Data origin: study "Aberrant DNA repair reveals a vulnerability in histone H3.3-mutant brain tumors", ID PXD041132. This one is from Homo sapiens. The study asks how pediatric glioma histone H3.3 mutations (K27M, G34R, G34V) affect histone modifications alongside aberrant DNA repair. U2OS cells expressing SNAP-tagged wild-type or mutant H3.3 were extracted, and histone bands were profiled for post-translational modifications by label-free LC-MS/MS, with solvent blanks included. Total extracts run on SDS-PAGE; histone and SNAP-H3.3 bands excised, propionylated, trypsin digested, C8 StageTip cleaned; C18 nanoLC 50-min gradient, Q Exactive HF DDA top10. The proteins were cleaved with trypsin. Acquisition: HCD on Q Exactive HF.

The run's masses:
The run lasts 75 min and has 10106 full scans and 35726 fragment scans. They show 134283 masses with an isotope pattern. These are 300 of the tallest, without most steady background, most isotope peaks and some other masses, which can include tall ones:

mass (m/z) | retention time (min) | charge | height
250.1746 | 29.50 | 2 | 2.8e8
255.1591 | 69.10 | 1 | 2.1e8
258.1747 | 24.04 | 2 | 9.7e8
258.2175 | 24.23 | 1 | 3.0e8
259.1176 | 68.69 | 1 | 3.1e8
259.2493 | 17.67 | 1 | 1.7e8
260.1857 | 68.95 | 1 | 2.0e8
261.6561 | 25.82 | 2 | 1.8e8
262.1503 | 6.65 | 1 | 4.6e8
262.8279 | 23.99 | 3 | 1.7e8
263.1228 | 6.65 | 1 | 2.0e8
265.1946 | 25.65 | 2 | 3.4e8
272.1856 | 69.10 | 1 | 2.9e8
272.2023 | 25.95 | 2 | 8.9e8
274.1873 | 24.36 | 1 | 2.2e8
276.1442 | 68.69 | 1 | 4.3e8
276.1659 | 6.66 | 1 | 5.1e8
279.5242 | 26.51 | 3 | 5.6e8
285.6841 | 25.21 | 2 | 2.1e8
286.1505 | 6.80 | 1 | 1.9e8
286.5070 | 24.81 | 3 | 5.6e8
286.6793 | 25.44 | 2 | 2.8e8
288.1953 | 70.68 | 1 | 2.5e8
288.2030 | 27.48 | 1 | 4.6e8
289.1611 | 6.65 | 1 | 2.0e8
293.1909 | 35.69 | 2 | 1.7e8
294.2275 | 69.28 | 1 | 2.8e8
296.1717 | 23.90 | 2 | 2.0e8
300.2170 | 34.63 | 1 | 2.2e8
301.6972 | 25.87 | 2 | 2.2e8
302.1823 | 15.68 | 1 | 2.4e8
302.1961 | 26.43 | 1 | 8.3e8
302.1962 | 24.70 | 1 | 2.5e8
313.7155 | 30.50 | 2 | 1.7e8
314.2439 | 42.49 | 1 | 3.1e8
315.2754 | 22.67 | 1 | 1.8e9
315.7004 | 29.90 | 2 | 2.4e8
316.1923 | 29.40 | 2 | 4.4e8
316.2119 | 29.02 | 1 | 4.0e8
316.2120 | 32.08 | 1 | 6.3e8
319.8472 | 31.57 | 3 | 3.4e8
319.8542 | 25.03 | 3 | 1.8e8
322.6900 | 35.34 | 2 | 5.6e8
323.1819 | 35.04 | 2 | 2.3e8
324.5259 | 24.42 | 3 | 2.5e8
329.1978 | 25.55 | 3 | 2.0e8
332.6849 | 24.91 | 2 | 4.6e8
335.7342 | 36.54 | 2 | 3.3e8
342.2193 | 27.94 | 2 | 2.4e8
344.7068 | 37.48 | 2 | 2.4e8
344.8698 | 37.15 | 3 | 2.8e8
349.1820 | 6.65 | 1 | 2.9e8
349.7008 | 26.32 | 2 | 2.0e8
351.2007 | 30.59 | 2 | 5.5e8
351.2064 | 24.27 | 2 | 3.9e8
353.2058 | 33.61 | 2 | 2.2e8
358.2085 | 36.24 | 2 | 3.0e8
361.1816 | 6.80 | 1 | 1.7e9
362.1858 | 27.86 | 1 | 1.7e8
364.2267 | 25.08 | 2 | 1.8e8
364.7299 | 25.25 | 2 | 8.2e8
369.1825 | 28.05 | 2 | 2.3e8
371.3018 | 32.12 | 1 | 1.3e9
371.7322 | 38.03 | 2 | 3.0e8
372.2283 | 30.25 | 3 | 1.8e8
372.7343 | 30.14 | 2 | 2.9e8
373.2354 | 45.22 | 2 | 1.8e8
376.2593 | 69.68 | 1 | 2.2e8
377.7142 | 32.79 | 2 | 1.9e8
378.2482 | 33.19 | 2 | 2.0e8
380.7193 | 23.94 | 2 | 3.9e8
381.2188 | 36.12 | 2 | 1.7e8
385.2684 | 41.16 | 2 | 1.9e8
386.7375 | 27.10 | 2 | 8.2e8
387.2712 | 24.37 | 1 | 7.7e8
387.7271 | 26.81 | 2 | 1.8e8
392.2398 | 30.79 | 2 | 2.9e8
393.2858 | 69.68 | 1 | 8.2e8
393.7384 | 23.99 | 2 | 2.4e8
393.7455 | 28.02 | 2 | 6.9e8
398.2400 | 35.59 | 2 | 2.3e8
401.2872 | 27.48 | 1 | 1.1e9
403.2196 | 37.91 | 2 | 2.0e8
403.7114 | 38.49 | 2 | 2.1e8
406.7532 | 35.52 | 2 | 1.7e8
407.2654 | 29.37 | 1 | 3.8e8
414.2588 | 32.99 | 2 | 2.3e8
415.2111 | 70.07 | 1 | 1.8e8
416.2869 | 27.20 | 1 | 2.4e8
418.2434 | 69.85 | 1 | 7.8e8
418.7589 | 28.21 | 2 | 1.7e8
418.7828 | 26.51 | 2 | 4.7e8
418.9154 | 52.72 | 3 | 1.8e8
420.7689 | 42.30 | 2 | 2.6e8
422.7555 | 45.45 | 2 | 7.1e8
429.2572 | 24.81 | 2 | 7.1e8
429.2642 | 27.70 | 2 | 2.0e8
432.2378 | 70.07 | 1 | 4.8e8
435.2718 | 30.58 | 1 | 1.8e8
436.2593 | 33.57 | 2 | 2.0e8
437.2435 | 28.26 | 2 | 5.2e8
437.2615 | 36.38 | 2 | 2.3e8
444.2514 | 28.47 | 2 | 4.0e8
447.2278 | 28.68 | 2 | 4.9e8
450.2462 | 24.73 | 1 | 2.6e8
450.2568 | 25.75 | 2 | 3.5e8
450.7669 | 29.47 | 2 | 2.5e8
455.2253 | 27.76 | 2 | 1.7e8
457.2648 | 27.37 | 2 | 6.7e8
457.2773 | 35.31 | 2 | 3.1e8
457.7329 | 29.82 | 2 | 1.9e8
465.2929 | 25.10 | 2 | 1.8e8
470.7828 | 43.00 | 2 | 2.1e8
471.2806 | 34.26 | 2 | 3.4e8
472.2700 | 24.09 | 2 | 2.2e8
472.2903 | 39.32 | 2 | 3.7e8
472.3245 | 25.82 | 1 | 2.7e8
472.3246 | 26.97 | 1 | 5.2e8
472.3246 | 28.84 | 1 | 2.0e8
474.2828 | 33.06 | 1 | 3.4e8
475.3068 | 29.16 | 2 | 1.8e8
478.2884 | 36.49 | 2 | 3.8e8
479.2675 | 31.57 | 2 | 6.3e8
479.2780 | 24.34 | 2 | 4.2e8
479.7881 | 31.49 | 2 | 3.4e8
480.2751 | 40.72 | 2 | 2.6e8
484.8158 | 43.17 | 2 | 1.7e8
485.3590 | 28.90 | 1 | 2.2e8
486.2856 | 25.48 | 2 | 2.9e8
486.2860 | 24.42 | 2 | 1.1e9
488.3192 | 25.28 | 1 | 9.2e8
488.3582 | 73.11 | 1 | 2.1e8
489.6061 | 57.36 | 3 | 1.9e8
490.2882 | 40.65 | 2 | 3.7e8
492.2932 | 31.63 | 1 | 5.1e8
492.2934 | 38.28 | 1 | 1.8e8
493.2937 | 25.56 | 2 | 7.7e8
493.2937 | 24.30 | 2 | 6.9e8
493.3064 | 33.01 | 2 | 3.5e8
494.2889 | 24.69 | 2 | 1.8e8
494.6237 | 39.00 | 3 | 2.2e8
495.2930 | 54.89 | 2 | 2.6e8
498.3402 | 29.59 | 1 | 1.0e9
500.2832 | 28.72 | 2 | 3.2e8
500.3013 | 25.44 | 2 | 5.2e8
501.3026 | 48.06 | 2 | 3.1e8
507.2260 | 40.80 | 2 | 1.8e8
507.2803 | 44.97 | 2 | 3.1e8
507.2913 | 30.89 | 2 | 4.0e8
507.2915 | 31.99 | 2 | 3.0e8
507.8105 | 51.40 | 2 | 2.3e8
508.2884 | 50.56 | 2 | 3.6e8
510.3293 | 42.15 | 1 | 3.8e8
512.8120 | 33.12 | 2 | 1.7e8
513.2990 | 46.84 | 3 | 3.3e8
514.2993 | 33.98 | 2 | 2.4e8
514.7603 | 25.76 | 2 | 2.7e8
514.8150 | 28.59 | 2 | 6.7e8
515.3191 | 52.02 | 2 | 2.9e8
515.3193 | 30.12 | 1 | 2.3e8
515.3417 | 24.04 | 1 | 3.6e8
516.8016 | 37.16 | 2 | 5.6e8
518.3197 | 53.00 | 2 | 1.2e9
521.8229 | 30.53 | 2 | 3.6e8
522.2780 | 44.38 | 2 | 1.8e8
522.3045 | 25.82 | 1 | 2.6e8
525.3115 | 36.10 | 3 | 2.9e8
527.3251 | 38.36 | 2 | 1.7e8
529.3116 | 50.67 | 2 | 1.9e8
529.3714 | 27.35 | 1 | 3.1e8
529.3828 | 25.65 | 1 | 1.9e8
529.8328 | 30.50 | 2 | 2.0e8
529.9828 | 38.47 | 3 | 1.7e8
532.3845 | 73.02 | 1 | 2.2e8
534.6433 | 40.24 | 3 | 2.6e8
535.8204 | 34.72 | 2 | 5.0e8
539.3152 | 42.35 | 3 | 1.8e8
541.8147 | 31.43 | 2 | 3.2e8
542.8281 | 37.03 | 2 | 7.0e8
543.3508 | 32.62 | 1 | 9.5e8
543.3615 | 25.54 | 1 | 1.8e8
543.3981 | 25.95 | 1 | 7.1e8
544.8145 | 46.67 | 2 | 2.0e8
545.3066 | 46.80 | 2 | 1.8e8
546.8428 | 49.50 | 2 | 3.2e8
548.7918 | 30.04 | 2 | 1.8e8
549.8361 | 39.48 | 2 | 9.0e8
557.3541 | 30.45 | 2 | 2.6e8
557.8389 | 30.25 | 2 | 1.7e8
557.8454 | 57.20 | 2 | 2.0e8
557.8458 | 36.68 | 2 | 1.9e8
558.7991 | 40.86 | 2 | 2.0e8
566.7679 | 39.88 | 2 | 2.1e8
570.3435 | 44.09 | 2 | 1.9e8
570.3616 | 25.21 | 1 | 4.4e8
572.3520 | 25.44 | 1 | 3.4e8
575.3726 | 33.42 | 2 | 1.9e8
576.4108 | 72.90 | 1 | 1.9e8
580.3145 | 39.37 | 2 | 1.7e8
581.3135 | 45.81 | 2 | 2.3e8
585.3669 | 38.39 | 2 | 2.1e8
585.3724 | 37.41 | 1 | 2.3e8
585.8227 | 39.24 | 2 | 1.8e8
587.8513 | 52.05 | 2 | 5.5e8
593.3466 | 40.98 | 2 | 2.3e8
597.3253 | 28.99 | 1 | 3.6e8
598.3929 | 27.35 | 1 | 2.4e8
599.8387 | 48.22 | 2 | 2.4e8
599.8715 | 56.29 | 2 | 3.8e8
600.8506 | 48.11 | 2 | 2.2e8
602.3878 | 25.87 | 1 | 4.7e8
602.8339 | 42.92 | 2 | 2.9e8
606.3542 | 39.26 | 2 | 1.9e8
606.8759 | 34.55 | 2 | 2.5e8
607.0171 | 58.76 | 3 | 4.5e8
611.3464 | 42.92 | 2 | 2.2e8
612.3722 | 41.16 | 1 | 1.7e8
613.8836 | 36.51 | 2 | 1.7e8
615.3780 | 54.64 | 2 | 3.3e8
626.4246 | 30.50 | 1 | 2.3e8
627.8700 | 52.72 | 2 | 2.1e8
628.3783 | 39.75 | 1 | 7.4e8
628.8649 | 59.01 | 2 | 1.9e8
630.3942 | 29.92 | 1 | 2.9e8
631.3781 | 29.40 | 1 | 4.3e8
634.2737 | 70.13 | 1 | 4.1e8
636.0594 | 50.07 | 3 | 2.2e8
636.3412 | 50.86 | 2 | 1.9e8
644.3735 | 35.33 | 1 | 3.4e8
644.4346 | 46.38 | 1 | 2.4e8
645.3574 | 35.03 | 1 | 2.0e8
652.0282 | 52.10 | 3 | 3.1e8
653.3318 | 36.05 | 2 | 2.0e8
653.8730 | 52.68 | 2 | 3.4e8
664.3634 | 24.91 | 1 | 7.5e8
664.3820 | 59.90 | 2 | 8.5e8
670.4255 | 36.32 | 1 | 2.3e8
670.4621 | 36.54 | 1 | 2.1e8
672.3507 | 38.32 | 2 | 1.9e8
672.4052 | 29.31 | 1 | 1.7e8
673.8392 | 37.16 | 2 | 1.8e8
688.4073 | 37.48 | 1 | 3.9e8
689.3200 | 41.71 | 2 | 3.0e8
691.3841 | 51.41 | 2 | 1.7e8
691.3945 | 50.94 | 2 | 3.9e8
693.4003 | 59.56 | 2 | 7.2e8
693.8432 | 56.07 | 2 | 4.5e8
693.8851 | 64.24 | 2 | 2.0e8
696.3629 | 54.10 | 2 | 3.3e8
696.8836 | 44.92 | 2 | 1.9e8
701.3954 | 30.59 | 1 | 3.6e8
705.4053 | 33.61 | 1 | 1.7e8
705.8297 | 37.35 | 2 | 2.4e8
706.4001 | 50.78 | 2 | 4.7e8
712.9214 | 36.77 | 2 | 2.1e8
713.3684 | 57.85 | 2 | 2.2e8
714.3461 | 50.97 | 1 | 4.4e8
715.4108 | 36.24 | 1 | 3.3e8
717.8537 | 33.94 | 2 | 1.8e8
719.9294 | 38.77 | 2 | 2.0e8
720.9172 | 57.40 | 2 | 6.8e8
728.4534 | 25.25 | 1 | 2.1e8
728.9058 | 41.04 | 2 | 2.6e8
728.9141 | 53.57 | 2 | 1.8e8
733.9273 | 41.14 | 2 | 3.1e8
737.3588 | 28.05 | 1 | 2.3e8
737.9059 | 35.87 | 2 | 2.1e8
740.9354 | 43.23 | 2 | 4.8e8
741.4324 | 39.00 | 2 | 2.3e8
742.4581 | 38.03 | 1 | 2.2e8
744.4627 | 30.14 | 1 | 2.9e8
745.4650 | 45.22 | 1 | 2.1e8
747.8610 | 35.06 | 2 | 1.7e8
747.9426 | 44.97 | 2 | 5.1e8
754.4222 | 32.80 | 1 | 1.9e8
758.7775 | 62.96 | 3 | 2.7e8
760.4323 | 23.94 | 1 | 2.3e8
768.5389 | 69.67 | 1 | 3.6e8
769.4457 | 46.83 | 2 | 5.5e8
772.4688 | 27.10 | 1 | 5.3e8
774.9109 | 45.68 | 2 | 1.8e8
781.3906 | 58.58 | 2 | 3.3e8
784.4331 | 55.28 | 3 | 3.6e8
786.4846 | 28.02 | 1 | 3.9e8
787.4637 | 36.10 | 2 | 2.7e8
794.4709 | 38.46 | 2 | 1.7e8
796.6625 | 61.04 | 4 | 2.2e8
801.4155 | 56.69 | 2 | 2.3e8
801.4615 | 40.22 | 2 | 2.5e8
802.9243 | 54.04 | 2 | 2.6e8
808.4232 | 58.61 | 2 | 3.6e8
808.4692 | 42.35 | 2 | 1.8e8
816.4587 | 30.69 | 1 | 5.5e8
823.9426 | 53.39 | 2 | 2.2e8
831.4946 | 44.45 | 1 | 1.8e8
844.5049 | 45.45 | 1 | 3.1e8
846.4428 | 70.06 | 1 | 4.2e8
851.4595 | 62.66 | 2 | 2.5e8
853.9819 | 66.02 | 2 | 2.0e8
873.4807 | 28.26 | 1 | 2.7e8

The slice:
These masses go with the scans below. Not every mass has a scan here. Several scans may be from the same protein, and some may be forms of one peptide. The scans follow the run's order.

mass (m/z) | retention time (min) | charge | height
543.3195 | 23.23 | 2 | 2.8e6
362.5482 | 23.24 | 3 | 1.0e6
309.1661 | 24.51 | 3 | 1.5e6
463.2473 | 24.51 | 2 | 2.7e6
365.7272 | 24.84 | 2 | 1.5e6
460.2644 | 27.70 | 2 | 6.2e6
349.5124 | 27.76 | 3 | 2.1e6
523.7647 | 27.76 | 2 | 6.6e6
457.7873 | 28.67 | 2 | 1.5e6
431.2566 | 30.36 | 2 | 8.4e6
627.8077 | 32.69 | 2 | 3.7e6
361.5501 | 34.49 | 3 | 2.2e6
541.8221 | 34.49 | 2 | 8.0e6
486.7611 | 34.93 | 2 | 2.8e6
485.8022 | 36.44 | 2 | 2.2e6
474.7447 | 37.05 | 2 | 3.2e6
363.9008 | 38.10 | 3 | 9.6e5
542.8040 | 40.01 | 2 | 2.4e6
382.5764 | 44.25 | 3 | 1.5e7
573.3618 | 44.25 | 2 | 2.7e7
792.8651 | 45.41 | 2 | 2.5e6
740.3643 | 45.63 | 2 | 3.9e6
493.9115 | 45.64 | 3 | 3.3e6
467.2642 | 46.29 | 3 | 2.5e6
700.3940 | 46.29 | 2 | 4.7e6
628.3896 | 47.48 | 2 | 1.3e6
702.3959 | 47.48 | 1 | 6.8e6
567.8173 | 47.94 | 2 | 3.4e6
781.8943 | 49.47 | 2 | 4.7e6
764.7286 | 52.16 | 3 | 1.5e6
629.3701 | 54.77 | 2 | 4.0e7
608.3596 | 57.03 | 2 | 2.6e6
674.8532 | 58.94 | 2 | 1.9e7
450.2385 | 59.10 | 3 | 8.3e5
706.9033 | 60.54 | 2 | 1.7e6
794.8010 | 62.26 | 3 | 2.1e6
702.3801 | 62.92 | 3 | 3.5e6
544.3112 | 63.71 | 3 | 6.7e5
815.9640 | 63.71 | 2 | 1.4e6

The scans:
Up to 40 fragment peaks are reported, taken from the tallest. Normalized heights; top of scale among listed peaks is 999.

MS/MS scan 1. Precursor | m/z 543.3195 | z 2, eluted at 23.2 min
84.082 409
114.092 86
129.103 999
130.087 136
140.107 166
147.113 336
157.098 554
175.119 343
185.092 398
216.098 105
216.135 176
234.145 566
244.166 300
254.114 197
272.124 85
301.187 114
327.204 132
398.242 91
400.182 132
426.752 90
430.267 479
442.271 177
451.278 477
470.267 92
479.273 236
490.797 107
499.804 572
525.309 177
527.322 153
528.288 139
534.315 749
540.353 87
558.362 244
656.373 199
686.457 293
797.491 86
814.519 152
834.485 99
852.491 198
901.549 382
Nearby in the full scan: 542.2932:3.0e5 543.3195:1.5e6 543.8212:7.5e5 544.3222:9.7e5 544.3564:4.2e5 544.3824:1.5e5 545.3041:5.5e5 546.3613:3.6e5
What it could be: {"SPSQKKPVSK": "99%"}
Annotation: y1-H2O at 129.103, parent-H2O++ at 534.315, y9++ at 499.804, y2 at 234.145, a2 at 157.098, y4 at 430.267, y8++ at 451.278, imm K-NH3 at 84.082, b2 at 185.092, y8 at 901.549, y1 at 147.113, y6 at 686.457, y5 at 558.362, b6 at 656.373, b8 at 852.491, b3-H2O at 254.114, y8-H2O++ at 442.271, y2-H2O at 216.135, y7 at 814.519, y1-NH3 at 130.087, b4 at 400.182, y9-H2O++ at 490.797, internal SQ at 216.098, b8-H2O at 834.485, b9++ at 470.267, b8++ at 426.752, y5-H2O at 540.353, y7-NH3 at 797.491, b3 at 272.124

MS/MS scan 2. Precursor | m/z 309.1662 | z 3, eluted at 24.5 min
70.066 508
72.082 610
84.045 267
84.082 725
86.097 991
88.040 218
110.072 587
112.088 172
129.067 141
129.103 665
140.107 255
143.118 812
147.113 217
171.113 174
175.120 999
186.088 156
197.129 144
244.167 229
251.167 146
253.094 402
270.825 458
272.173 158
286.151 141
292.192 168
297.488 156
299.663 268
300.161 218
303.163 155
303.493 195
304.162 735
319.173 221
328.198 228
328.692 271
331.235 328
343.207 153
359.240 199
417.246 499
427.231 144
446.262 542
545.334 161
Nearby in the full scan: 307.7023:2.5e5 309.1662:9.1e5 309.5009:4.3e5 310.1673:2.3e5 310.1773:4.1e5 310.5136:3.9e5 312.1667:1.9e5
What it could be: {"DHQKLER": "99%"}
Annotation: y1 at 175.120, imm L/I at 86.097, y2 at 304.162, imm K-NH3 at 84.082, imm H at 110.072, y3 at 417.246, y6+++ at 270.825, b2 at 253.094, y5-NH3++ at 328.692, imm E-H2O at 84.045, y5-H2O++ at 328.198, a1 at 88.040, parent-NH3+++ at 303.493, imm R-NH3 at 112.088, parent-H2O+++ at 303.163, y2-H2O at 286.151

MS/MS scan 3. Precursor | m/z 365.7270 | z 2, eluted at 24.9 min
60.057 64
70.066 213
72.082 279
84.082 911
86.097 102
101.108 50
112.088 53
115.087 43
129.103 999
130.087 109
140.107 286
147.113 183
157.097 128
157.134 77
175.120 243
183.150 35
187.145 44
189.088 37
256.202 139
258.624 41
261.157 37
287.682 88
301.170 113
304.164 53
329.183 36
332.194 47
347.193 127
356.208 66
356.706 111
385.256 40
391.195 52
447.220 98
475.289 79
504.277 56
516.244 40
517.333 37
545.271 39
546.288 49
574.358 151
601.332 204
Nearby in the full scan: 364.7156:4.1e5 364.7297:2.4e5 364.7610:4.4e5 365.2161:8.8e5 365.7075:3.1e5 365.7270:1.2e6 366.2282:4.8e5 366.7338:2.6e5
What it could be: {"GVVKAEK": "90%"}
Annotation: a2 at 129.103, imm K-NH3 at 84.082, imm V at 72.082, y1 at 147.113, y5 at 574.358, b2 at 157.097, y3 at 347.193, y1-NH3 at 130.087, y5++ at 287.682, y4 at 475.289, imm K at 101.108, y3-H2O at 329.183

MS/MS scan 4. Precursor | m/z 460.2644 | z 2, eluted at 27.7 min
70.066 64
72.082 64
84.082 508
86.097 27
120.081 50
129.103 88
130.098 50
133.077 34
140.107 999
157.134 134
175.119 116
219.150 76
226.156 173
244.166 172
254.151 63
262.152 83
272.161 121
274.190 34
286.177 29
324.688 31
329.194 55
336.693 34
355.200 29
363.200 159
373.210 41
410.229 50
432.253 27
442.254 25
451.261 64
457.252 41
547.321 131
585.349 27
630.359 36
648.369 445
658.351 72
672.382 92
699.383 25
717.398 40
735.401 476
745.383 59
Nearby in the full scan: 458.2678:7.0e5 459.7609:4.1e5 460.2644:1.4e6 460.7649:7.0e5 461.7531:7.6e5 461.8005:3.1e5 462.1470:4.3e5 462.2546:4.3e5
What it could be: {"K(prop)STK(prop)TSR": "85%"}
Annotation: y6 at 735.401, y5 at 648.369, a2 at 244.166, y3 at 363.200, a1 at 157.134, y4 at 547.321, b2 at 272.161, y1 at 175.119, y2 at 262.152, parent-H2O++ at 451.261, b2-H2O at 254.151, b3 at 373.210, y6-H2O at 717.398, y5-H2O at 630.359, y5++ at 324.688, internal TK(prop) at 286.177, b3-H2O at 355.200

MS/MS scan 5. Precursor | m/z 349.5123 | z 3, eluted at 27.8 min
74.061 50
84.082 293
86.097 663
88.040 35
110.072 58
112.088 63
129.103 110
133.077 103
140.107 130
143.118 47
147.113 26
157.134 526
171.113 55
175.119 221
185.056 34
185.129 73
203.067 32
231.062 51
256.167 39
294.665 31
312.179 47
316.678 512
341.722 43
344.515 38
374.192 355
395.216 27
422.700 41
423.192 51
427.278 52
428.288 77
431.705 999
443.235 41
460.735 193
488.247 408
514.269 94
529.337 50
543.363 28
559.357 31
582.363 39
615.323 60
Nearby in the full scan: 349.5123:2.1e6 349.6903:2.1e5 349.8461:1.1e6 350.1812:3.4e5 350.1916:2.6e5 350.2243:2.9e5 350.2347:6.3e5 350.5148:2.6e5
What it could be: {"ALDDTARER": "99%"}
Annotation: y7++ at 431.705, imm L/I at 86.097, a2 at 157.134, y5++ at 316.678, y8++ at 488.247, y6++ at 374.192, y1 at 175.119, y4-NH3 at 514.269, b2 at 185.129, imm R-NH3 at 112.088, y5-NH3 at 615.323, internal DD at 231.062, y7-NH3++ at 423.192, imm T at 74.061, y3-NH3 at 443.235, y7-H2O++ at 422.700, imm D at 88.040, internal DD-CO at 203.067

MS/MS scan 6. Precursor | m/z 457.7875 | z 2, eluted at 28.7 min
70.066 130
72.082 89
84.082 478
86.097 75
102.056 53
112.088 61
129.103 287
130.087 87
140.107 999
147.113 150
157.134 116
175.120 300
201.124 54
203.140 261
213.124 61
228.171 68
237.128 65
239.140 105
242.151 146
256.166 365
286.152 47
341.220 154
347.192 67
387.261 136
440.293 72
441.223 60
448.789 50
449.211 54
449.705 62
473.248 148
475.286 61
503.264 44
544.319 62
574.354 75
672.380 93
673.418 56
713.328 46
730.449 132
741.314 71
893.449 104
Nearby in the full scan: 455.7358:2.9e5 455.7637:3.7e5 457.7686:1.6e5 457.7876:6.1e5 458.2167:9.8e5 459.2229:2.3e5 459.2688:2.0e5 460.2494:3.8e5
Relative to scan 3, this peptide measures about 184.12 Da heavier. The peaks in common include that scan's y1, y3, y4 and y5. Moved by the same mass: that scan's b2 to 341.220 (b3 here).
What it could be: {"K(prop)GVVKAEK": "85%"}
Annotation: imm K-NH3 at 84.082, internal GVV at 256.166, y1-H2O at 129.103, b3 at 341.220, y1 at 147.113, b2 at 242.151, y7 at 730.449, a1 at 157.134, imm V at 72.082, y1-NH3 at 130.087, y5 at 574.354, b4 at 440.293, y3 at 347.192, y4 at 475.286, y6 at 673.418, imm E at 102.056, parent-H2O++ at 448.789

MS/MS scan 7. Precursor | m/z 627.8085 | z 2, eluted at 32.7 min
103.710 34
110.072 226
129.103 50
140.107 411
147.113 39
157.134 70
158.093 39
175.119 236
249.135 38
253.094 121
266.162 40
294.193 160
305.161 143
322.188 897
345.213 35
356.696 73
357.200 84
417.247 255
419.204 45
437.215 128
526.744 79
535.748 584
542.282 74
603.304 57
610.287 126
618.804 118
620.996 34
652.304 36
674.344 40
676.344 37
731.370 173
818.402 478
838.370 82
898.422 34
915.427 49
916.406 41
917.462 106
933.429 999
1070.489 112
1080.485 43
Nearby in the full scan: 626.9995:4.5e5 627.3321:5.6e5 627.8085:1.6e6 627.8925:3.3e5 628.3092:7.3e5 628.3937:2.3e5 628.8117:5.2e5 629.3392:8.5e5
What it could be: {"K(prop)HDSGAADLER": "90%"}
Annotation: y9 at 933.429, b2 at 322.188, y10++ at 535.748, y8 at 818.402, y3 at 417.247, y1 at 175.119, imm H at 110.072, y7 at 731.370, a2 at 294.193, b2-NH3 at 305.161, b3 at 437.215, internal HD at 253.094, parent-H2O++ at 618.804, y10 at 1070.489, b8 at 838.370, y10-H2O++ at 526.744, a1 at 157.134, y9-H2O at 915.427, b3-H2O at 419.204, y9-NH3 at 916.406, y6 at 674.344, y1-NH3 at 158.093, b6 at 652.304

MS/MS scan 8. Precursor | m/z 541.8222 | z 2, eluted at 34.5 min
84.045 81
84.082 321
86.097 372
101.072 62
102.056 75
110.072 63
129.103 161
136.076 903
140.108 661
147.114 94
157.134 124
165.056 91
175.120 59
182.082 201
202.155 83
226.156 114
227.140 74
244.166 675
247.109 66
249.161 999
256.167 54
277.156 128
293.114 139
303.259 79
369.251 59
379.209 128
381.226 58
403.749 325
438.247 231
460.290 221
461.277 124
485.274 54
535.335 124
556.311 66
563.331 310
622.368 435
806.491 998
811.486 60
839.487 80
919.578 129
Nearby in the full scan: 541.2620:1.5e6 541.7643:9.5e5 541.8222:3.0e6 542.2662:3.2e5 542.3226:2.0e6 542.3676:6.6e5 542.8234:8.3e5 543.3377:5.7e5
What it could be: {"YIK(prop)K(prop)GHPK": "90%"}
Annotation: a2 at 249.161, y6 at 806.491, imm Y at 136.076, y2 at 244.166, y5 at 622.368, imm L/I at 86.097, y6++ at 403.749, imm K-NH3 at 84.082, internal K(prop)K(prop)GH at 563.331, y4 at 438.247, y7++ at 460.290, y1-H2O at 129.103, y7 at 919.578, b2 at 277.156, internal K(prop)GH at 379.209, b3 at 461.277, y2-H2O at 226.156, y1 at 147.114, b6 at 839.487, y2-NH3 at 227.140, imm H at 110.072, a6 at 811.486, internal K(prop)K(prop) at 369.251, y3 at 381.226

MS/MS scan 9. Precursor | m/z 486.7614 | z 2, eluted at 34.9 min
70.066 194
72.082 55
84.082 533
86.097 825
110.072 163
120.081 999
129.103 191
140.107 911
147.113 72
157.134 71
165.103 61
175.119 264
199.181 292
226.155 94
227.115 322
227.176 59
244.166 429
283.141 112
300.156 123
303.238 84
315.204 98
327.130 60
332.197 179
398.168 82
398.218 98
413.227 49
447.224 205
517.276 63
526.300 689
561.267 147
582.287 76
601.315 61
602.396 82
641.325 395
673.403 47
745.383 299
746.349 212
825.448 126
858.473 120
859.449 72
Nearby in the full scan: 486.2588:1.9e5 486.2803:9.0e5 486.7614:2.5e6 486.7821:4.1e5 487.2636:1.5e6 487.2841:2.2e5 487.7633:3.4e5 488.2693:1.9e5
What it could be: {"FK(prop)DPNAPK": "90%"}
Annotation: imm F at 120.081, y5 at 526.300, imm K-NH3 at 84.082, y2 at 244.166, y6 at 641.325, b3 at 447.224, imm P at 70.066, y1-H2O at 129.103, b2 at 332.197, y7 at 825.448, internal PNA at 283.141, y3 at 315.204, y2-H2O at 226.155, internal DPNA at 398.168, y1 at 147.113, internal DPN at 327.130, y7++ at 413.227

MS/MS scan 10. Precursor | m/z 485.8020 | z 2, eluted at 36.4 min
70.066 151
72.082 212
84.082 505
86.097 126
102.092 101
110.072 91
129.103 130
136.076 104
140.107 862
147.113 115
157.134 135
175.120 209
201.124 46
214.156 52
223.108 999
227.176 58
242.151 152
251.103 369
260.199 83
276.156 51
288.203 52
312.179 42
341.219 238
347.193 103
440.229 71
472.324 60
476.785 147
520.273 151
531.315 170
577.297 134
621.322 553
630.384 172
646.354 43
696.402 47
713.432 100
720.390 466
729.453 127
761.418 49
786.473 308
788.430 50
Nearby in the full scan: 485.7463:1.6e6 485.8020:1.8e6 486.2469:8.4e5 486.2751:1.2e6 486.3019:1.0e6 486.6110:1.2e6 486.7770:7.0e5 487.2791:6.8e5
Compared with scan 6, the neutral mass is about 56.03 Da heavier. The peaks in common include scan 6's b2, b3, y1 and y3. Moved by the same mass: scan 6's y4 to 531.315, y5 to 630.384, y6 to 729.453, y7 to 786.473.
What it could be: {"K(prop)GVVK(prop)AEK": "90%"}
Annotation: imm K-NH3 at 84.082, y7 at 786.473, b3 at 341.219, imm V at 72.082, y5 at 630.384, y4 at 531.315, b2 at 242.151, a1 at 157.134, y1-H2O at 129.103, y6 at 729.453, y1 at 147.113, y3 at 347.193, a2 at 214.156, y2 at 276.156

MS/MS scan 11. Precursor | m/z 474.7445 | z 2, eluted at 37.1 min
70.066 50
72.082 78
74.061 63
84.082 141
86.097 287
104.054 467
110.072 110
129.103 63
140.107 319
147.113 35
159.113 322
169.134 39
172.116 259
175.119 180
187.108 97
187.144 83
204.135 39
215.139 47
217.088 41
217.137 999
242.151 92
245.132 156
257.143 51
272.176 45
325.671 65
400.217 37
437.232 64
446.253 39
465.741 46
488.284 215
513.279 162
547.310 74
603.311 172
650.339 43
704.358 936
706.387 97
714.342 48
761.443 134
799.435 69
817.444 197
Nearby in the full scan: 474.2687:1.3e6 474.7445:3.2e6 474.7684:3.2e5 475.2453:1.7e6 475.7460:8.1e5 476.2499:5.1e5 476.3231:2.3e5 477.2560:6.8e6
What it could be: {"MLTDK(prop)ER": "90%"}
Annotation: a2 at 217.137, y5 at 704.358, imm M at 104.054, imm L/I at 86.097, y3 at 488.284, y6 at 817.444, y1 at 175.119, y4 at 603.311, b2 at 245.132, internal LT-CO at 187.144, y6-H2O at 799.435, imm T at 74.061, internal LT at 215.139, parent-H2O++ at 465.741, y6-H2O++ at 400.217

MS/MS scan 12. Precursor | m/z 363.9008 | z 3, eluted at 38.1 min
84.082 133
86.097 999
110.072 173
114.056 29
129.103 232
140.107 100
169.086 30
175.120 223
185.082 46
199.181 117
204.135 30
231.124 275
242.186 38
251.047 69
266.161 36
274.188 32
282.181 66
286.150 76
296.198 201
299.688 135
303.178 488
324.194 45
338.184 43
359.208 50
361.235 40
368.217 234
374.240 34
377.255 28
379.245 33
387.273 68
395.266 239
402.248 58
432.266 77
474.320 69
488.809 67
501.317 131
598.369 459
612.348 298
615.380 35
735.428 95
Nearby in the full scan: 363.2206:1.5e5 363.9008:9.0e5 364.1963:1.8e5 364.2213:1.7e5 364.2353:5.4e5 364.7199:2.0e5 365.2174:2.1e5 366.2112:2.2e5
What it could be: {"LLKHPNIVR": "99%"}
Annotation: imm L/I at 86.097, y5 at 598.369, y6++ at 368.217, y1 at 175.120, imm H at 110.072, y5++ at 299.688, imm K-NH3 at 84.082, y4 at 501.317, a2 at 199.181, y6 at 735.428, y7++ at 432.266, b4-H2O at 474.320, y3 at 387.273, y8++ at 488.809, internal LK at 242.186, internal KH at 266.161, internal LKH at 379.245, y2 at 274.188

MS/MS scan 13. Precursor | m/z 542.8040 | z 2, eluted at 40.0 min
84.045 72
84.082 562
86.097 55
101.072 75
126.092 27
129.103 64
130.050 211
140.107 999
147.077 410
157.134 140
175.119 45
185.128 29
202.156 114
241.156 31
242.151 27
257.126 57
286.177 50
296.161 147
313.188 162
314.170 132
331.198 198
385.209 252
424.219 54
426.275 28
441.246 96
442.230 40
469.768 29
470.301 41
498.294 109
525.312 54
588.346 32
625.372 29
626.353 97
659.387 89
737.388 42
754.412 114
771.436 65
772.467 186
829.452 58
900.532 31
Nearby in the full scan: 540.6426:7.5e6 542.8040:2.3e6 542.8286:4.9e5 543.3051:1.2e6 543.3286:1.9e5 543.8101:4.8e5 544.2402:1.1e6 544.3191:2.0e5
What it could be: {"(prop)-KEALQQK(prop)Q": "60%", "K(prop)EALQQK(prop)Q": "25%"}
These differ only in where the modification sits.
Annotation, assuming the first: imm K-NH3 at 84.082, y1 at 147.077, b3 at 385.209, y1-NH3 at 130.050, y2 at 331.198, y2-H2O at 313.188, b2-H2O at 296.161, a1 at 157.134, b2 at 314.170, b6 at 754.412, b4 at 498.294, b5 at 626.353, y3-H2O at 441.246, imm Q at 101.072, imm E-H2O at 84.045, y6 at 771.436, internal QQ at 257.126, imm L/I at 86.097, a2 at 286.177, b6-NH3 at 737.388, a4 at 470.301, y3-NH3 at 442.230, b1 at 185.128, b7++ at 469.768, internal LQ at 242.151

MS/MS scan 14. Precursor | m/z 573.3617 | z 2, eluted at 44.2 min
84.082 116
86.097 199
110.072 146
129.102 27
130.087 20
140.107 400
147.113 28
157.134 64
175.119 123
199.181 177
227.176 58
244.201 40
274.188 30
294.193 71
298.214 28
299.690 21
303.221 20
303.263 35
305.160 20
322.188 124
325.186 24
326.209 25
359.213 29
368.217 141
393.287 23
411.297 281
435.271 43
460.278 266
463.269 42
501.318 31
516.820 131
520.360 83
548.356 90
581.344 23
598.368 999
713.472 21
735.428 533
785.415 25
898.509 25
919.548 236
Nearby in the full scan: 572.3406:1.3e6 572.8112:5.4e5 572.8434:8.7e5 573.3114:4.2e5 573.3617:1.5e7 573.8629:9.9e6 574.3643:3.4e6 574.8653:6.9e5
Compared with scan 12, the neutral mass is about 56.03 Da heavier. Shared peaks include that scan's y1, y2, y4, y5, y5++, y6 and y6++. Moved by the same mass, divided by the ion's charge: scan 12's y7++ to 460.278, y8++ to 516.820.
What it could be: {"LLK(prop)HPNIVR": "90%"}
Annotation: y5 at 598.368, y6 at 735.428, b3 at 411.297, y7++ at 460.278, y7 at 919.548, imm L/I at 86.097, a2 at 199.181, imm H at 110.072, y6++ at 368.217, y8++ at 516.820, internal K(prop)H at 322.188, y1 at 175.119, b4 at 548.356, a4 at 520.360, internal K(prop)H-CO at 294.193, b2 at 227.176, internal LK(prop)H at 435.271, y4 at 501.318, y2 at 274.188, internal LK(prop) at 298.214, internal PNI at 325.186, b3-H2O at 393.287, y5-NH3 at 581.344, y5++ at 299.690

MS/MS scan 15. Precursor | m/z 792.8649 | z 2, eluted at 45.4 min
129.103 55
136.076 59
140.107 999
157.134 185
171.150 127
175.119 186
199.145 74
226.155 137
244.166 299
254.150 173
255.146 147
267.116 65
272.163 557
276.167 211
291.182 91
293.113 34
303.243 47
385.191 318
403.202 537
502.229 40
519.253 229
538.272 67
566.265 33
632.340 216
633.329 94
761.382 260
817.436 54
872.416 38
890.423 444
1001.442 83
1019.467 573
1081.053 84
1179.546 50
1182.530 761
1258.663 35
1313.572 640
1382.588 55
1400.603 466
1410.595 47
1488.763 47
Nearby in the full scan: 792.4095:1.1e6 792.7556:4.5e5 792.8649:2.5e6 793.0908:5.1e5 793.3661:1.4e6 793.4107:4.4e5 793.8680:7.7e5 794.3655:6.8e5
What it could be: {"K(prop)SMYEEEINETR": "85%", "(prop)-KSMYEEEINETR": "5%"}
These differ only in where the modification sits.
Annotation, assuming the first: y9 at 1182.530, y10 at 1313.572, y8 at 1019.467, b2 at 272.163, b3 at 403.202, y11 at 1400.603, y7 at 890.423, b3-H2O at 385.191, a2 at 244.166, y6 at 761.382, y4 at 519.253, y5 at 632.340, y2 at 276.167, y1 at 175.119, a1 at 157.134, b2-H2O at 254.150, a4 at 538.272, imm Y at 136.076, y11-H2O at 1382.588, y4-NH3 at 502.229, y7-H2O at 872.416, internal YE at 293.113, b4 at 566.265

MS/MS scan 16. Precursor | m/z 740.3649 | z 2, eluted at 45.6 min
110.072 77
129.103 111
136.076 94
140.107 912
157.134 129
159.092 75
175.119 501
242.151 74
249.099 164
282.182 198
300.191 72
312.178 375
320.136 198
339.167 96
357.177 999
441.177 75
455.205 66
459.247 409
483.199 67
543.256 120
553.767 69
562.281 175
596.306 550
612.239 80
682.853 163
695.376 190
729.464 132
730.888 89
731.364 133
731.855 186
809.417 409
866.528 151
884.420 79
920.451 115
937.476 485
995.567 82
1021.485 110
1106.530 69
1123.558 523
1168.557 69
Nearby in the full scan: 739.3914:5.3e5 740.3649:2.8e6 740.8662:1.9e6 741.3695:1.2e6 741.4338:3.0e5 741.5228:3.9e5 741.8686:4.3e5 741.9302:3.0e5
What it could be: {"DGK(prop)WQNVHFHR": "90%"}
Annotation: b3 at 357.177, y4 at 596.306, y8 at 1123.558, y1 at 175.119, y7 at 937.476, y3 at 459.247, y6 at 809.417, y2 at 312.178, y5 at 695.376, parent-NH3++ at 731.855, y8++ at 562.281, y10++ at 682.853, parent-H2O++ at 731.364, b4 at 543.256, y7-NH3 at 920.451, b8 at 1021.485, b3-H2O at 339.167, b7 at 884.420, imm H at 110.072, imm W at 159.092, internal GK(prop) at 242.151, y8-NH3 at 1106.530, b9 at 1168.557, y8-NH3++ at 553.767

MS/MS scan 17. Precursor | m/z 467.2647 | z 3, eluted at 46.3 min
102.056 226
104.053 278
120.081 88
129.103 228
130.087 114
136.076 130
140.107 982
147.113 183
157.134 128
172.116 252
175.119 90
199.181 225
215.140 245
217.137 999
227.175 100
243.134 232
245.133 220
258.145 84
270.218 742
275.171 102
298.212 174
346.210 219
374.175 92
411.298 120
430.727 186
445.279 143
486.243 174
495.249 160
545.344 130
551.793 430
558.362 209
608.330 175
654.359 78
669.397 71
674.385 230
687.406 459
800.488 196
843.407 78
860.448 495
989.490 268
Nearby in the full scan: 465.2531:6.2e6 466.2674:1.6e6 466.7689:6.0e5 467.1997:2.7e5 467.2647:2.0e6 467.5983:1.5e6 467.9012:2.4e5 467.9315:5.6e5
What it could be: {"K(prop)LLEGEEERLK": "90%"}
Annotation: a2 at 270.218, y7 at 860.448, y9++ at 551.793, y8 at 989.490, y5 at 674.385, y1-H2O at 129.103, imm E at 102.056, y7++ at 430.727, y1 at 147.113, y10++ at 608.330, y8-H2O++ at 486.243, b2 at 298.212, y8++ at 495.249, y4 at 545.344, a1 at 157.134, b3 at 411.298, y1-NH3 at 130.087

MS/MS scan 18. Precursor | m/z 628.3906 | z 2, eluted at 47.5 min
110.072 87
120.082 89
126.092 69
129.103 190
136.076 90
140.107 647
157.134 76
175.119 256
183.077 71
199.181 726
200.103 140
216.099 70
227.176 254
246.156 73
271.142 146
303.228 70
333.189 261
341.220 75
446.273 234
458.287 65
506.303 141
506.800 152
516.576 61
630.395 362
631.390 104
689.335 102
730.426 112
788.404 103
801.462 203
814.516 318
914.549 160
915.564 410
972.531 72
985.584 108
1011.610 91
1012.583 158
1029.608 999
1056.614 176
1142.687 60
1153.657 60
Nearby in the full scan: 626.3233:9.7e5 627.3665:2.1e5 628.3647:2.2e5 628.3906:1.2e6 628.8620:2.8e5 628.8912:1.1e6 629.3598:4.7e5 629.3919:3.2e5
What it could be: {"IINTK(prop)K(prop)LSAR": "90%"}
Annotation: y8 at 1029.608, a2 at 199.181, y7 at 915.564, y5 at 630.395, y6 at 814.516, y3 at 333.189, y1 at 175.119, b2 at 227.176, y4 at 446.273, y8-NH3 at 1012.583, y8-H2O++ isotope at 506.800, y8-H2O++ at 506.303, b3 at 341.220, y2 at 246.156, internal NT at 216.099, y7++ at 458.287, y9 at 1142.687

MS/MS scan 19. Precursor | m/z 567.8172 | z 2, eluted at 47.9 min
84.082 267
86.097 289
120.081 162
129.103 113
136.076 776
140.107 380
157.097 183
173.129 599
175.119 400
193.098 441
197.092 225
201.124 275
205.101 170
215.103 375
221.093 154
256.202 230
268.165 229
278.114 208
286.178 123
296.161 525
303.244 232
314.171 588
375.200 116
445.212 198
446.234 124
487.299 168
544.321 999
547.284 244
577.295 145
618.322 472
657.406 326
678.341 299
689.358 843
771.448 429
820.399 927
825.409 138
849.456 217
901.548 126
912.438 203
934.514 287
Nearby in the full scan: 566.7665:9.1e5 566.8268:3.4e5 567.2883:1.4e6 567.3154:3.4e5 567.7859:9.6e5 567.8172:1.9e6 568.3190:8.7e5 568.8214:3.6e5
What it could be: {"SLYNLGGAK(prop)R": "90%"}
Annotation: y5 at 544.321, imm Y at 136.076, a2 at 173.129, y7 at 771.448, y1 at 175.119, y6 at 657.406, imm L/I at 86.097, y8 at 934.514, b2 at 201.124, y4 at 487.299

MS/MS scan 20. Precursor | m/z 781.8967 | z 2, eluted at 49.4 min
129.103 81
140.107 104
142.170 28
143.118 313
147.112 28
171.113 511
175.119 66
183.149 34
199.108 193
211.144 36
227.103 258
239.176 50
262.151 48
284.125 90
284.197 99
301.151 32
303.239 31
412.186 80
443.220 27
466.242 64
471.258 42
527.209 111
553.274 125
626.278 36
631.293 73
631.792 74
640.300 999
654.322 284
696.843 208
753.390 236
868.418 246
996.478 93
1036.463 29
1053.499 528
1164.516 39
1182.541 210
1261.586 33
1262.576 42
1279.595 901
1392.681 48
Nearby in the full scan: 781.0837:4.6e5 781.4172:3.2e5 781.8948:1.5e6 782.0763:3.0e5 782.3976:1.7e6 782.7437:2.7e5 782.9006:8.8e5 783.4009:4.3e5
What it could be: {"AVLPEGQDVTSGFSR": "99%"}
Annotation: y12++ at 640.300, y12 at 1279.595, y10 at 1053.499, b2 at 171.113, a2 at 143.118, y6 at 654.322, internal PE at 227.103, y8 at 868.418, y7 at 753.390, y11 at 1182.541, y13++ at 696.843, internal PE-CO at 199.108, y5 at 553.274, internal PEGQD at 527.209, b3 at 284.197, y9 at 996.478, internal PEG at 284.125, internal PEGQ at 412.186, y12-NH3++ at 631.792, y12-H2O++ at 631.293, y1 at 175.119, y4 at 466.242, y13 at 1392.681, y2 at 262.151, y12-NH3 at 1262.576, internal PEGQDV at 626.278, internal LP at 211.144, internal LP-CO at 183.149, y12-H2O at 1261.586, y10-NH3 at 1036.463

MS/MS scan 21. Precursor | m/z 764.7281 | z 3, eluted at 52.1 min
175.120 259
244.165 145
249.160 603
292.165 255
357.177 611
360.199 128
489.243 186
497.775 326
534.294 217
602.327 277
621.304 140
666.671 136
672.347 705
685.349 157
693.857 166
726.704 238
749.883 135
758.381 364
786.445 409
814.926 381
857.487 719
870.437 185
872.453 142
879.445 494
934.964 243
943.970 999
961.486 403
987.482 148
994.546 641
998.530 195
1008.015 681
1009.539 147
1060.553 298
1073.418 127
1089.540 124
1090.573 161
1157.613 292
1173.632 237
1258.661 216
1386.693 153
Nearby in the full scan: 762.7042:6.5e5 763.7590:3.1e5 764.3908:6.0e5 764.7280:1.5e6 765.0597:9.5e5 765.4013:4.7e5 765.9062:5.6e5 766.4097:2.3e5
What it could be: {"LYKEELEQTYHAK(prop)LENAR as its M+1 isotope": "90%"}
Annotation: y15++ at 943.970, y7 at 857.487, y16+++ at 672.347, y16++ at 1008.015, y8 at 994.546, internal LEN at 357.177, a2 at 249.160, y14++ at 879.445, y6 at 786.445, y13++ at 814.926, y12++ at 758.381, y8++ at 497.775, y9 at 1157.613, y5 at 602.327, y1 at 175.120, internal YK at 292.165, y15-H2O++ at 934.964, y17+++ at 726.704, b4 at 534.294, y10 at 1258.661, y4 at 489.243, y14-H2O++ at 870.437, y11++ at 693.857, y11-NH3++ at 685.349, y3 at 360.199, y17++ at 1089.540

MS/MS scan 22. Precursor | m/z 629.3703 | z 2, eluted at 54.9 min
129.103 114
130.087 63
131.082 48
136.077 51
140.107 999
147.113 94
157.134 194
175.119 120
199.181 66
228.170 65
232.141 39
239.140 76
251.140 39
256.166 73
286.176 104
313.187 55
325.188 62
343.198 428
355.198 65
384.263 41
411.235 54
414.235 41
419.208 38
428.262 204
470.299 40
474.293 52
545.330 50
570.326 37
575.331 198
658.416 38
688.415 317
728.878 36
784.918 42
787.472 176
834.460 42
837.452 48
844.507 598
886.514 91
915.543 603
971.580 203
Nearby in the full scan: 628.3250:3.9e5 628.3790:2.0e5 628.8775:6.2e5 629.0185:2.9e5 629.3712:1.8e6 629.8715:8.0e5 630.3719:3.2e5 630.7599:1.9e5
What it could be: {"SAK(prop)AGVIFPVGR": "90%"}
Annotation: y9 at 915.543, y8 at 844.507, b3 at 343.198, y6 at 688.415, y4 at 428.262, y5 at 575.331, y1 at 175.119, internal AK(prop) at 256.166, internal AK(prop)-CO at 228.170, b3-H2O at 325.188, internal K(prop)AG at 313.187, y4-NH3 at 411.235, a2 at 131.082, b4 at 414.235, y2 at 232.141, b6 at 570.326

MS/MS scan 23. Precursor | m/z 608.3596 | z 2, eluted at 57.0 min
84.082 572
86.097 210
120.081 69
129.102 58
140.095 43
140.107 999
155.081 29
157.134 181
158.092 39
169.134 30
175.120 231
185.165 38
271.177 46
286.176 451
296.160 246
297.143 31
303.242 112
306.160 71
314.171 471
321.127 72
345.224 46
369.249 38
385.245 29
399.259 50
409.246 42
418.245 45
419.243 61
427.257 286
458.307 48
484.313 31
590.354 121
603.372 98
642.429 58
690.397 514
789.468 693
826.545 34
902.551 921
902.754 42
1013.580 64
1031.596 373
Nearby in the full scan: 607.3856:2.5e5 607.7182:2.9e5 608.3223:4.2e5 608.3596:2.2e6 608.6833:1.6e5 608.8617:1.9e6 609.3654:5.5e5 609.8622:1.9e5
What it could be: {"K(prop)EIVSK(prop)LMR": "80%", "(prop)-KEIVSK(prop)LMR": "10%"}
These differ only in where the modification sits.
Annotation, assuming the first: y7 at 902.551, y6 at 789.468, y5 at 690.397, b2 at 314.171, a2 at 286.176, y8 at 1031.596, b3 at 427.257, b2-H2O at 296.160, y1 at 175.120, imm L/I at 86.097, a1 at 157.134, y4 at 603.372, y2 at 306.160, y8-H2O at 1013.580, y3 at 419.243, a3 at 399.259, b3-H2O at 409.246, y1-NH3 at 158.092, internal IVSK(prop) at 484.313, b2-NH3 at 297.143, internal SK(prop)L at 385.245

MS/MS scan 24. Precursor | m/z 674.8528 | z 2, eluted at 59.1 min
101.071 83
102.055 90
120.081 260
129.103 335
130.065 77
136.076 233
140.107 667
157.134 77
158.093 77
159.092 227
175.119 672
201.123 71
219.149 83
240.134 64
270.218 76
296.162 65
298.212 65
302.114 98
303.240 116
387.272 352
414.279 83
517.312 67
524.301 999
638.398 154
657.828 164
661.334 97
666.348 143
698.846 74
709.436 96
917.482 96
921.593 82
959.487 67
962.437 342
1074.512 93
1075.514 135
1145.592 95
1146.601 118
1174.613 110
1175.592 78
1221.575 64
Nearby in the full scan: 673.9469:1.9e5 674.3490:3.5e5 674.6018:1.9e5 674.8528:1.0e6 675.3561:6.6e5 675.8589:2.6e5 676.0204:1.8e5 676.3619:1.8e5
What it could be: {"WDLFREDLVR": "90%"}
Annotation: y8++ at 524.301, y1 at 175.119, y3 at 387.272, b7 at 962.437, imm F at 120.081, imm W at 159.092, parent-NH3++ at 666.348, b8 at 1075.514, y9-NH3 isotope at 1146.601, b2 at 302.114, y7-NH3 at 917.482, y9-NH3 at 1145.592, imm E at 102.055, y1-NH3 at 158.093

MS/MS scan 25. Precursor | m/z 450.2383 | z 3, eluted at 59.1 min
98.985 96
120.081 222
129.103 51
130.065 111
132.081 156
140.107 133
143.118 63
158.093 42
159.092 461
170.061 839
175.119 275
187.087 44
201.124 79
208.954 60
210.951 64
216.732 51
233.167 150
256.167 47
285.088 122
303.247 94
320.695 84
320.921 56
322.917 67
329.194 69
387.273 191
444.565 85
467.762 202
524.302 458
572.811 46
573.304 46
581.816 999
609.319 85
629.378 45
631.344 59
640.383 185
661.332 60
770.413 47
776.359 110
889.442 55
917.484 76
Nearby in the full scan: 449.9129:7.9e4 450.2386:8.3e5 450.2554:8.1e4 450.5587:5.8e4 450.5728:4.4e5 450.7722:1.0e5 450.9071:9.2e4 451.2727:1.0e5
The same neutral mass as scan 24, in a different charge state and at about the same time. Shared peaks include scan 24's y1, y3 and y8++.
What it could be: {"WDLFREDLVR": "99%"}
Annotation: y9++ at 581.816, imm W at 159.092, y8++ at 524.302, y1 at 175.119, imm F at 120.081, y7++ at 467.762, y3 at 387.273, parent-NH3+++ at 444.565, y7-NH3 at 917.484, y5 at 631.344, y6-NH3 at 770.413, y9-H2O++ at 572.811, y9-NH3++ at 573.304, y1-NH3 at 158.093

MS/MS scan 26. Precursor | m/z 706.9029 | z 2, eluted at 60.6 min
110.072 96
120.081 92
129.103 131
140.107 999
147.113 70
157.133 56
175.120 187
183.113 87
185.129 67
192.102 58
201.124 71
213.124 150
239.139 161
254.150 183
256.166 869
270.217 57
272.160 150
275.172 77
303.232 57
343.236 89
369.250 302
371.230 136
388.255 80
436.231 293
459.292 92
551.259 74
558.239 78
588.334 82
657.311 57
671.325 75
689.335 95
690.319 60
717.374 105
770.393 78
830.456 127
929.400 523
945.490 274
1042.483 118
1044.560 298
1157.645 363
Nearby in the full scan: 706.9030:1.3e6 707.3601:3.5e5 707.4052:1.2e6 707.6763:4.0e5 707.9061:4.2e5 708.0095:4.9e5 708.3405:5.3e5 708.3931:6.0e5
What it could be: {"AK(prop)LVDLEEALQK": "90%"}
Annotation: b2 at 256.166, y10 at 1157.645, b3 at 369.250, y9 at 1044.560, y8 at 945.490, b2-NH3 at 239.139, y3-NH3 at 371.230, y1-H2O at 129.103, y7 at 830.456, y6 at 717.374, y4 at 459.292, y5 at 588.334, y3 at 388.255, y2 at 275.172, y1 at 147.113, internal AL at 185.129, internal AL-CO at 157.133

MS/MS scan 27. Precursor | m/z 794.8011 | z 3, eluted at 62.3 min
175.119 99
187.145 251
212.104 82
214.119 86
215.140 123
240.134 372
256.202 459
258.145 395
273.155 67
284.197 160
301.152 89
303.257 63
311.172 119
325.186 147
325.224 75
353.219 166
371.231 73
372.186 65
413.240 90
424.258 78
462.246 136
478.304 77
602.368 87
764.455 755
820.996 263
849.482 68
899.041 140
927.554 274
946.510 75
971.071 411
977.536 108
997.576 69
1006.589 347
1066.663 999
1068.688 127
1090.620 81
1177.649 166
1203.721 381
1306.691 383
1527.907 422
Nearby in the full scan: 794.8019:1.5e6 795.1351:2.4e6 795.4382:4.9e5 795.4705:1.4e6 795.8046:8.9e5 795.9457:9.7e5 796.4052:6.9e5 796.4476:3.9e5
What it could be: none found

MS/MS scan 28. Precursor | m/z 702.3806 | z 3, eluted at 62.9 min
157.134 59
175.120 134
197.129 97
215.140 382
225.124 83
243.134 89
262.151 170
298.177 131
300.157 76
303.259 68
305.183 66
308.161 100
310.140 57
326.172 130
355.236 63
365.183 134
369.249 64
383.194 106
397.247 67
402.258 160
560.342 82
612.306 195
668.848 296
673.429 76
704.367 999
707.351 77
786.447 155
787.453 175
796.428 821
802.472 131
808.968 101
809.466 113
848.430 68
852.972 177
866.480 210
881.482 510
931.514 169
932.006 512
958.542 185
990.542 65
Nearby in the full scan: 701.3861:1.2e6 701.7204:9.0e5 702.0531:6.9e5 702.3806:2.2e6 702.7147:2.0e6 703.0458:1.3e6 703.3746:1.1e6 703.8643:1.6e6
What it could be: {"ELTGLK(prop)ALYETELADARR": "90%"}
Annotation: y12++ at 704.367, y13++ at 796.428, y16++ at 932.006, y15++ at 881.482, a2 at 215.140, y11++ at 668.848, y10++ at 612.306, y14++ at 852.972, y3 at 402.258, y1 at 175.120, b3-H2O at 326.172, b4-H2O at 383.194, b2 at 243.134, b2-H2O at 225.124, internal LAD at 300.157, internal LK(prop)A at 369.249, internal GLK(prop) at 355.236

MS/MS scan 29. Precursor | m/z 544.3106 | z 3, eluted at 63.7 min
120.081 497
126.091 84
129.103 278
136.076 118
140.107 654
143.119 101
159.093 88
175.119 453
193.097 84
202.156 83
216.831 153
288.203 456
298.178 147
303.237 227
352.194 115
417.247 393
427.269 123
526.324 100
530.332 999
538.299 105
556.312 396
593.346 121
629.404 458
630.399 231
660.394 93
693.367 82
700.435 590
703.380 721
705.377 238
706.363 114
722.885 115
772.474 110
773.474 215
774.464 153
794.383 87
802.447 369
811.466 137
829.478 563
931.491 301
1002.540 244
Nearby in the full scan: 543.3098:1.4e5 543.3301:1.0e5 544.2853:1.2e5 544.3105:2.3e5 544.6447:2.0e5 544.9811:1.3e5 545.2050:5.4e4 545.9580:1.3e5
What it could be: {"KGGK(prop)EFVEAVLELR": "90%"}
Annotation: y4 at 530.332, b6 at 703.380, y6 at 700.435, y7 at 829.478, imm F at 120.081, y5 at 629.404, y2 at 288.203, y1 at 175.119, b5 at 556.312, y3 at 417.247, b7 at 802.447, b8 at 931.491, b9 at 1002.540, y7-H2O at 811.466, b4 at 427.269, b6++ at 352.194

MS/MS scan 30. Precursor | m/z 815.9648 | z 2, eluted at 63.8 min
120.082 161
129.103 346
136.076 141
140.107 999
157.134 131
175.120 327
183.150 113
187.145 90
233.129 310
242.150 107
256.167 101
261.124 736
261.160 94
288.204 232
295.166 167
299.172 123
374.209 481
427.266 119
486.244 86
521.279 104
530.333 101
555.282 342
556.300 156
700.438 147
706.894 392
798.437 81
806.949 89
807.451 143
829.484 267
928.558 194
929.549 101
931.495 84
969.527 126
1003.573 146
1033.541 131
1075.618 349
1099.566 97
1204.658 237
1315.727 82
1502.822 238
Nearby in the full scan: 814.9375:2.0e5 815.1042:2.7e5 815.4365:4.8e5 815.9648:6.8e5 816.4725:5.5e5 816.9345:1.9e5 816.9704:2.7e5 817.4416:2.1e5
The same neutral mass and time as scan 29, whose b4, b5, b8, y2, y4, y6 and y7 recur. So it is probably the same peptide, although on its own this scan gives no match.
What it could be: unassigned

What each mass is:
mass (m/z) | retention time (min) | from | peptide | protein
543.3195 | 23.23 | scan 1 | SPSQKKPVSK | MACROH2A1
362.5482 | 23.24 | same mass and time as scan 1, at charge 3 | SPSQKKPVSK | MACROH2A1
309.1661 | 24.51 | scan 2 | DHQKLER | CAMK2D (or a close relative)
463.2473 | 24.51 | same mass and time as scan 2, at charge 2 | DHQKLER | CAMK2D (or a close relative)
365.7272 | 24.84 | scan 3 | GVVKAEK | HMGB1 (or a close relative)
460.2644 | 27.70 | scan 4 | K(prop)STK(prop)TSR | MACROH2A1
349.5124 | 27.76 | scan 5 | ALDDTARER | LMNB1
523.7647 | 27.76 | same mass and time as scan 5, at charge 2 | ALDDTARER | LMNB1
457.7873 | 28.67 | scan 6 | K(prop)GVVKAEK | HMGB1 (or a close relative)
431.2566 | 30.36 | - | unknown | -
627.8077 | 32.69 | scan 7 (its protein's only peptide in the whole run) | K(prop)HDSGAADLER | HYPK (rests on one peptide)
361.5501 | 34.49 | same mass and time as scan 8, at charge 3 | YIK(prop)K(prop)GHPK | MACROH2A1
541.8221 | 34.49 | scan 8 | YIK(prop)K(prop)GHPK | MACROH2A1
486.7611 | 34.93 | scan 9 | FK(prop)DPNAPK | HMGB1 (or a close relative)
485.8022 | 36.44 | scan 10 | K(prop)GVVK(prop)AEK | HMGB1 (or a close relative)
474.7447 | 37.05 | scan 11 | MLTDK(prop)ER | LMNB1
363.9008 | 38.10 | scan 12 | LLKHPNIVR | CAMK2D (or a close relative)
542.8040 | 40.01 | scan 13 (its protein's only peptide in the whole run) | (prop)-KEALQQK(prop)Q (site uncertain) | LSM2 (rests on one peptide)
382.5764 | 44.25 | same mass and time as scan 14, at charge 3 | LLK(prop)HPNIVR | CAMK2D (or a close relative)
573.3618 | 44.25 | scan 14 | LLK(prop)HPNIVR | CAMK2D (or a close relative)
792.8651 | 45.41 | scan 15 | K(prop)SMYEEEINETR (site uncertain) | LMNB1
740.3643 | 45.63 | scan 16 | DGK(prop)WQNVHFHR | CAMK2D
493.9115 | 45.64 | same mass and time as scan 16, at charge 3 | DGK(prop)WQNVHFHR | CAMK2D
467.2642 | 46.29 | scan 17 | K(prop)LLEGEEERLK | LMNB1 (or a close relative)
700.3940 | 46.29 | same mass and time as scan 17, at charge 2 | K(prop)LLEGEEERLK | LMNB1 (or a close relative)
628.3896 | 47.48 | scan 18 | IINTK(prop)K(prop)LSAR | CAMK2D (or a close relative)
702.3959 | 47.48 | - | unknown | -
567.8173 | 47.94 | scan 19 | SLYNLGGAK(prop)R | KRT75 (or a close relative), a contaminant
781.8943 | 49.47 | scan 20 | AVLPEGQDVTSGFSR | TRMT5
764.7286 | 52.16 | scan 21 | LYKEELEQTYHAK(prop)LENAR as its M+1 isotope | LMNB1
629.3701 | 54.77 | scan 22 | SAK(prop)AGVIFPVGR | MACROH2A1
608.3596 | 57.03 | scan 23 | K(prop)EIVSK(prop)LMR (site uncertain) | TRMT5
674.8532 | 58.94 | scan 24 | WDLFREDLVR | POGLUT1
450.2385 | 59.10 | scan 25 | WDLFREDLVR | POGLUT1
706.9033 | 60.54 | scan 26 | AK(prop)LVDLEEALQK | KRT75 (or a close relative), a contaminant
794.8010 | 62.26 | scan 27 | unknown | -
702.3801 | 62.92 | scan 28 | ELTGLK(prop)ALYETELADARR | LMNB1
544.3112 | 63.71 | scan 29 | KGGK(prop)EFVEAVLELR | MACROH2A1
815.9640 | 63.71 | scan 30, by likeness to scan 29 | KGGK(prop)EFVEAVLELR | MACROH2A1

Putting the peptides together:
- Scans 1, 4, 8, 22 and 29: 5 peptides of Core histone macro-H2A.1 (MACROH2A1, O75367). These scans cover residues 9-27, 31-38, 138-147 and 233-246 of its 369 residues.
- Scans 2, 12, 14, 16 and 18: 4 peptides of Calcium/calmodulin-dependent protein kinase type II subunit delta (CAMK2D, Q13557). These scans cover residues 44-60, 67-75 and 459-469 of its 499 residues. 3 of the peptides could also come from a close relative.
- Scans 3, 6, 9 and 10: 3 peptides of High mobility group protein B1 (HMGB1, P09429). These scans cover residues 89-96 and 173-180 of its 215 residues. Each could also come from a close relative.
- Scans 5, 11, 15, 17, 21 and 28: 6 peptides of Lamin-B1 (LMNB1, P20700). These scans cover residues 74-100, 209-220, 259-276, 338-344 and 379-389 of its 586 residues. 1 of the peptides could also come from a close relative.
- Scans 19 and 26: 2 peptides of Keratin, type II cytoskeletal 75 (KRT75, O95678), a common contaminant. These scans cover residues 61-70 and 411-422 of its 551 residues.
- Scans 20 and 23: 2 peptides of tRNA (guanine(37)-N(1))-methyltransferase (TRMT5, Q32P41). These scans cover residues 103-111 and 188-202 of its 509 residues.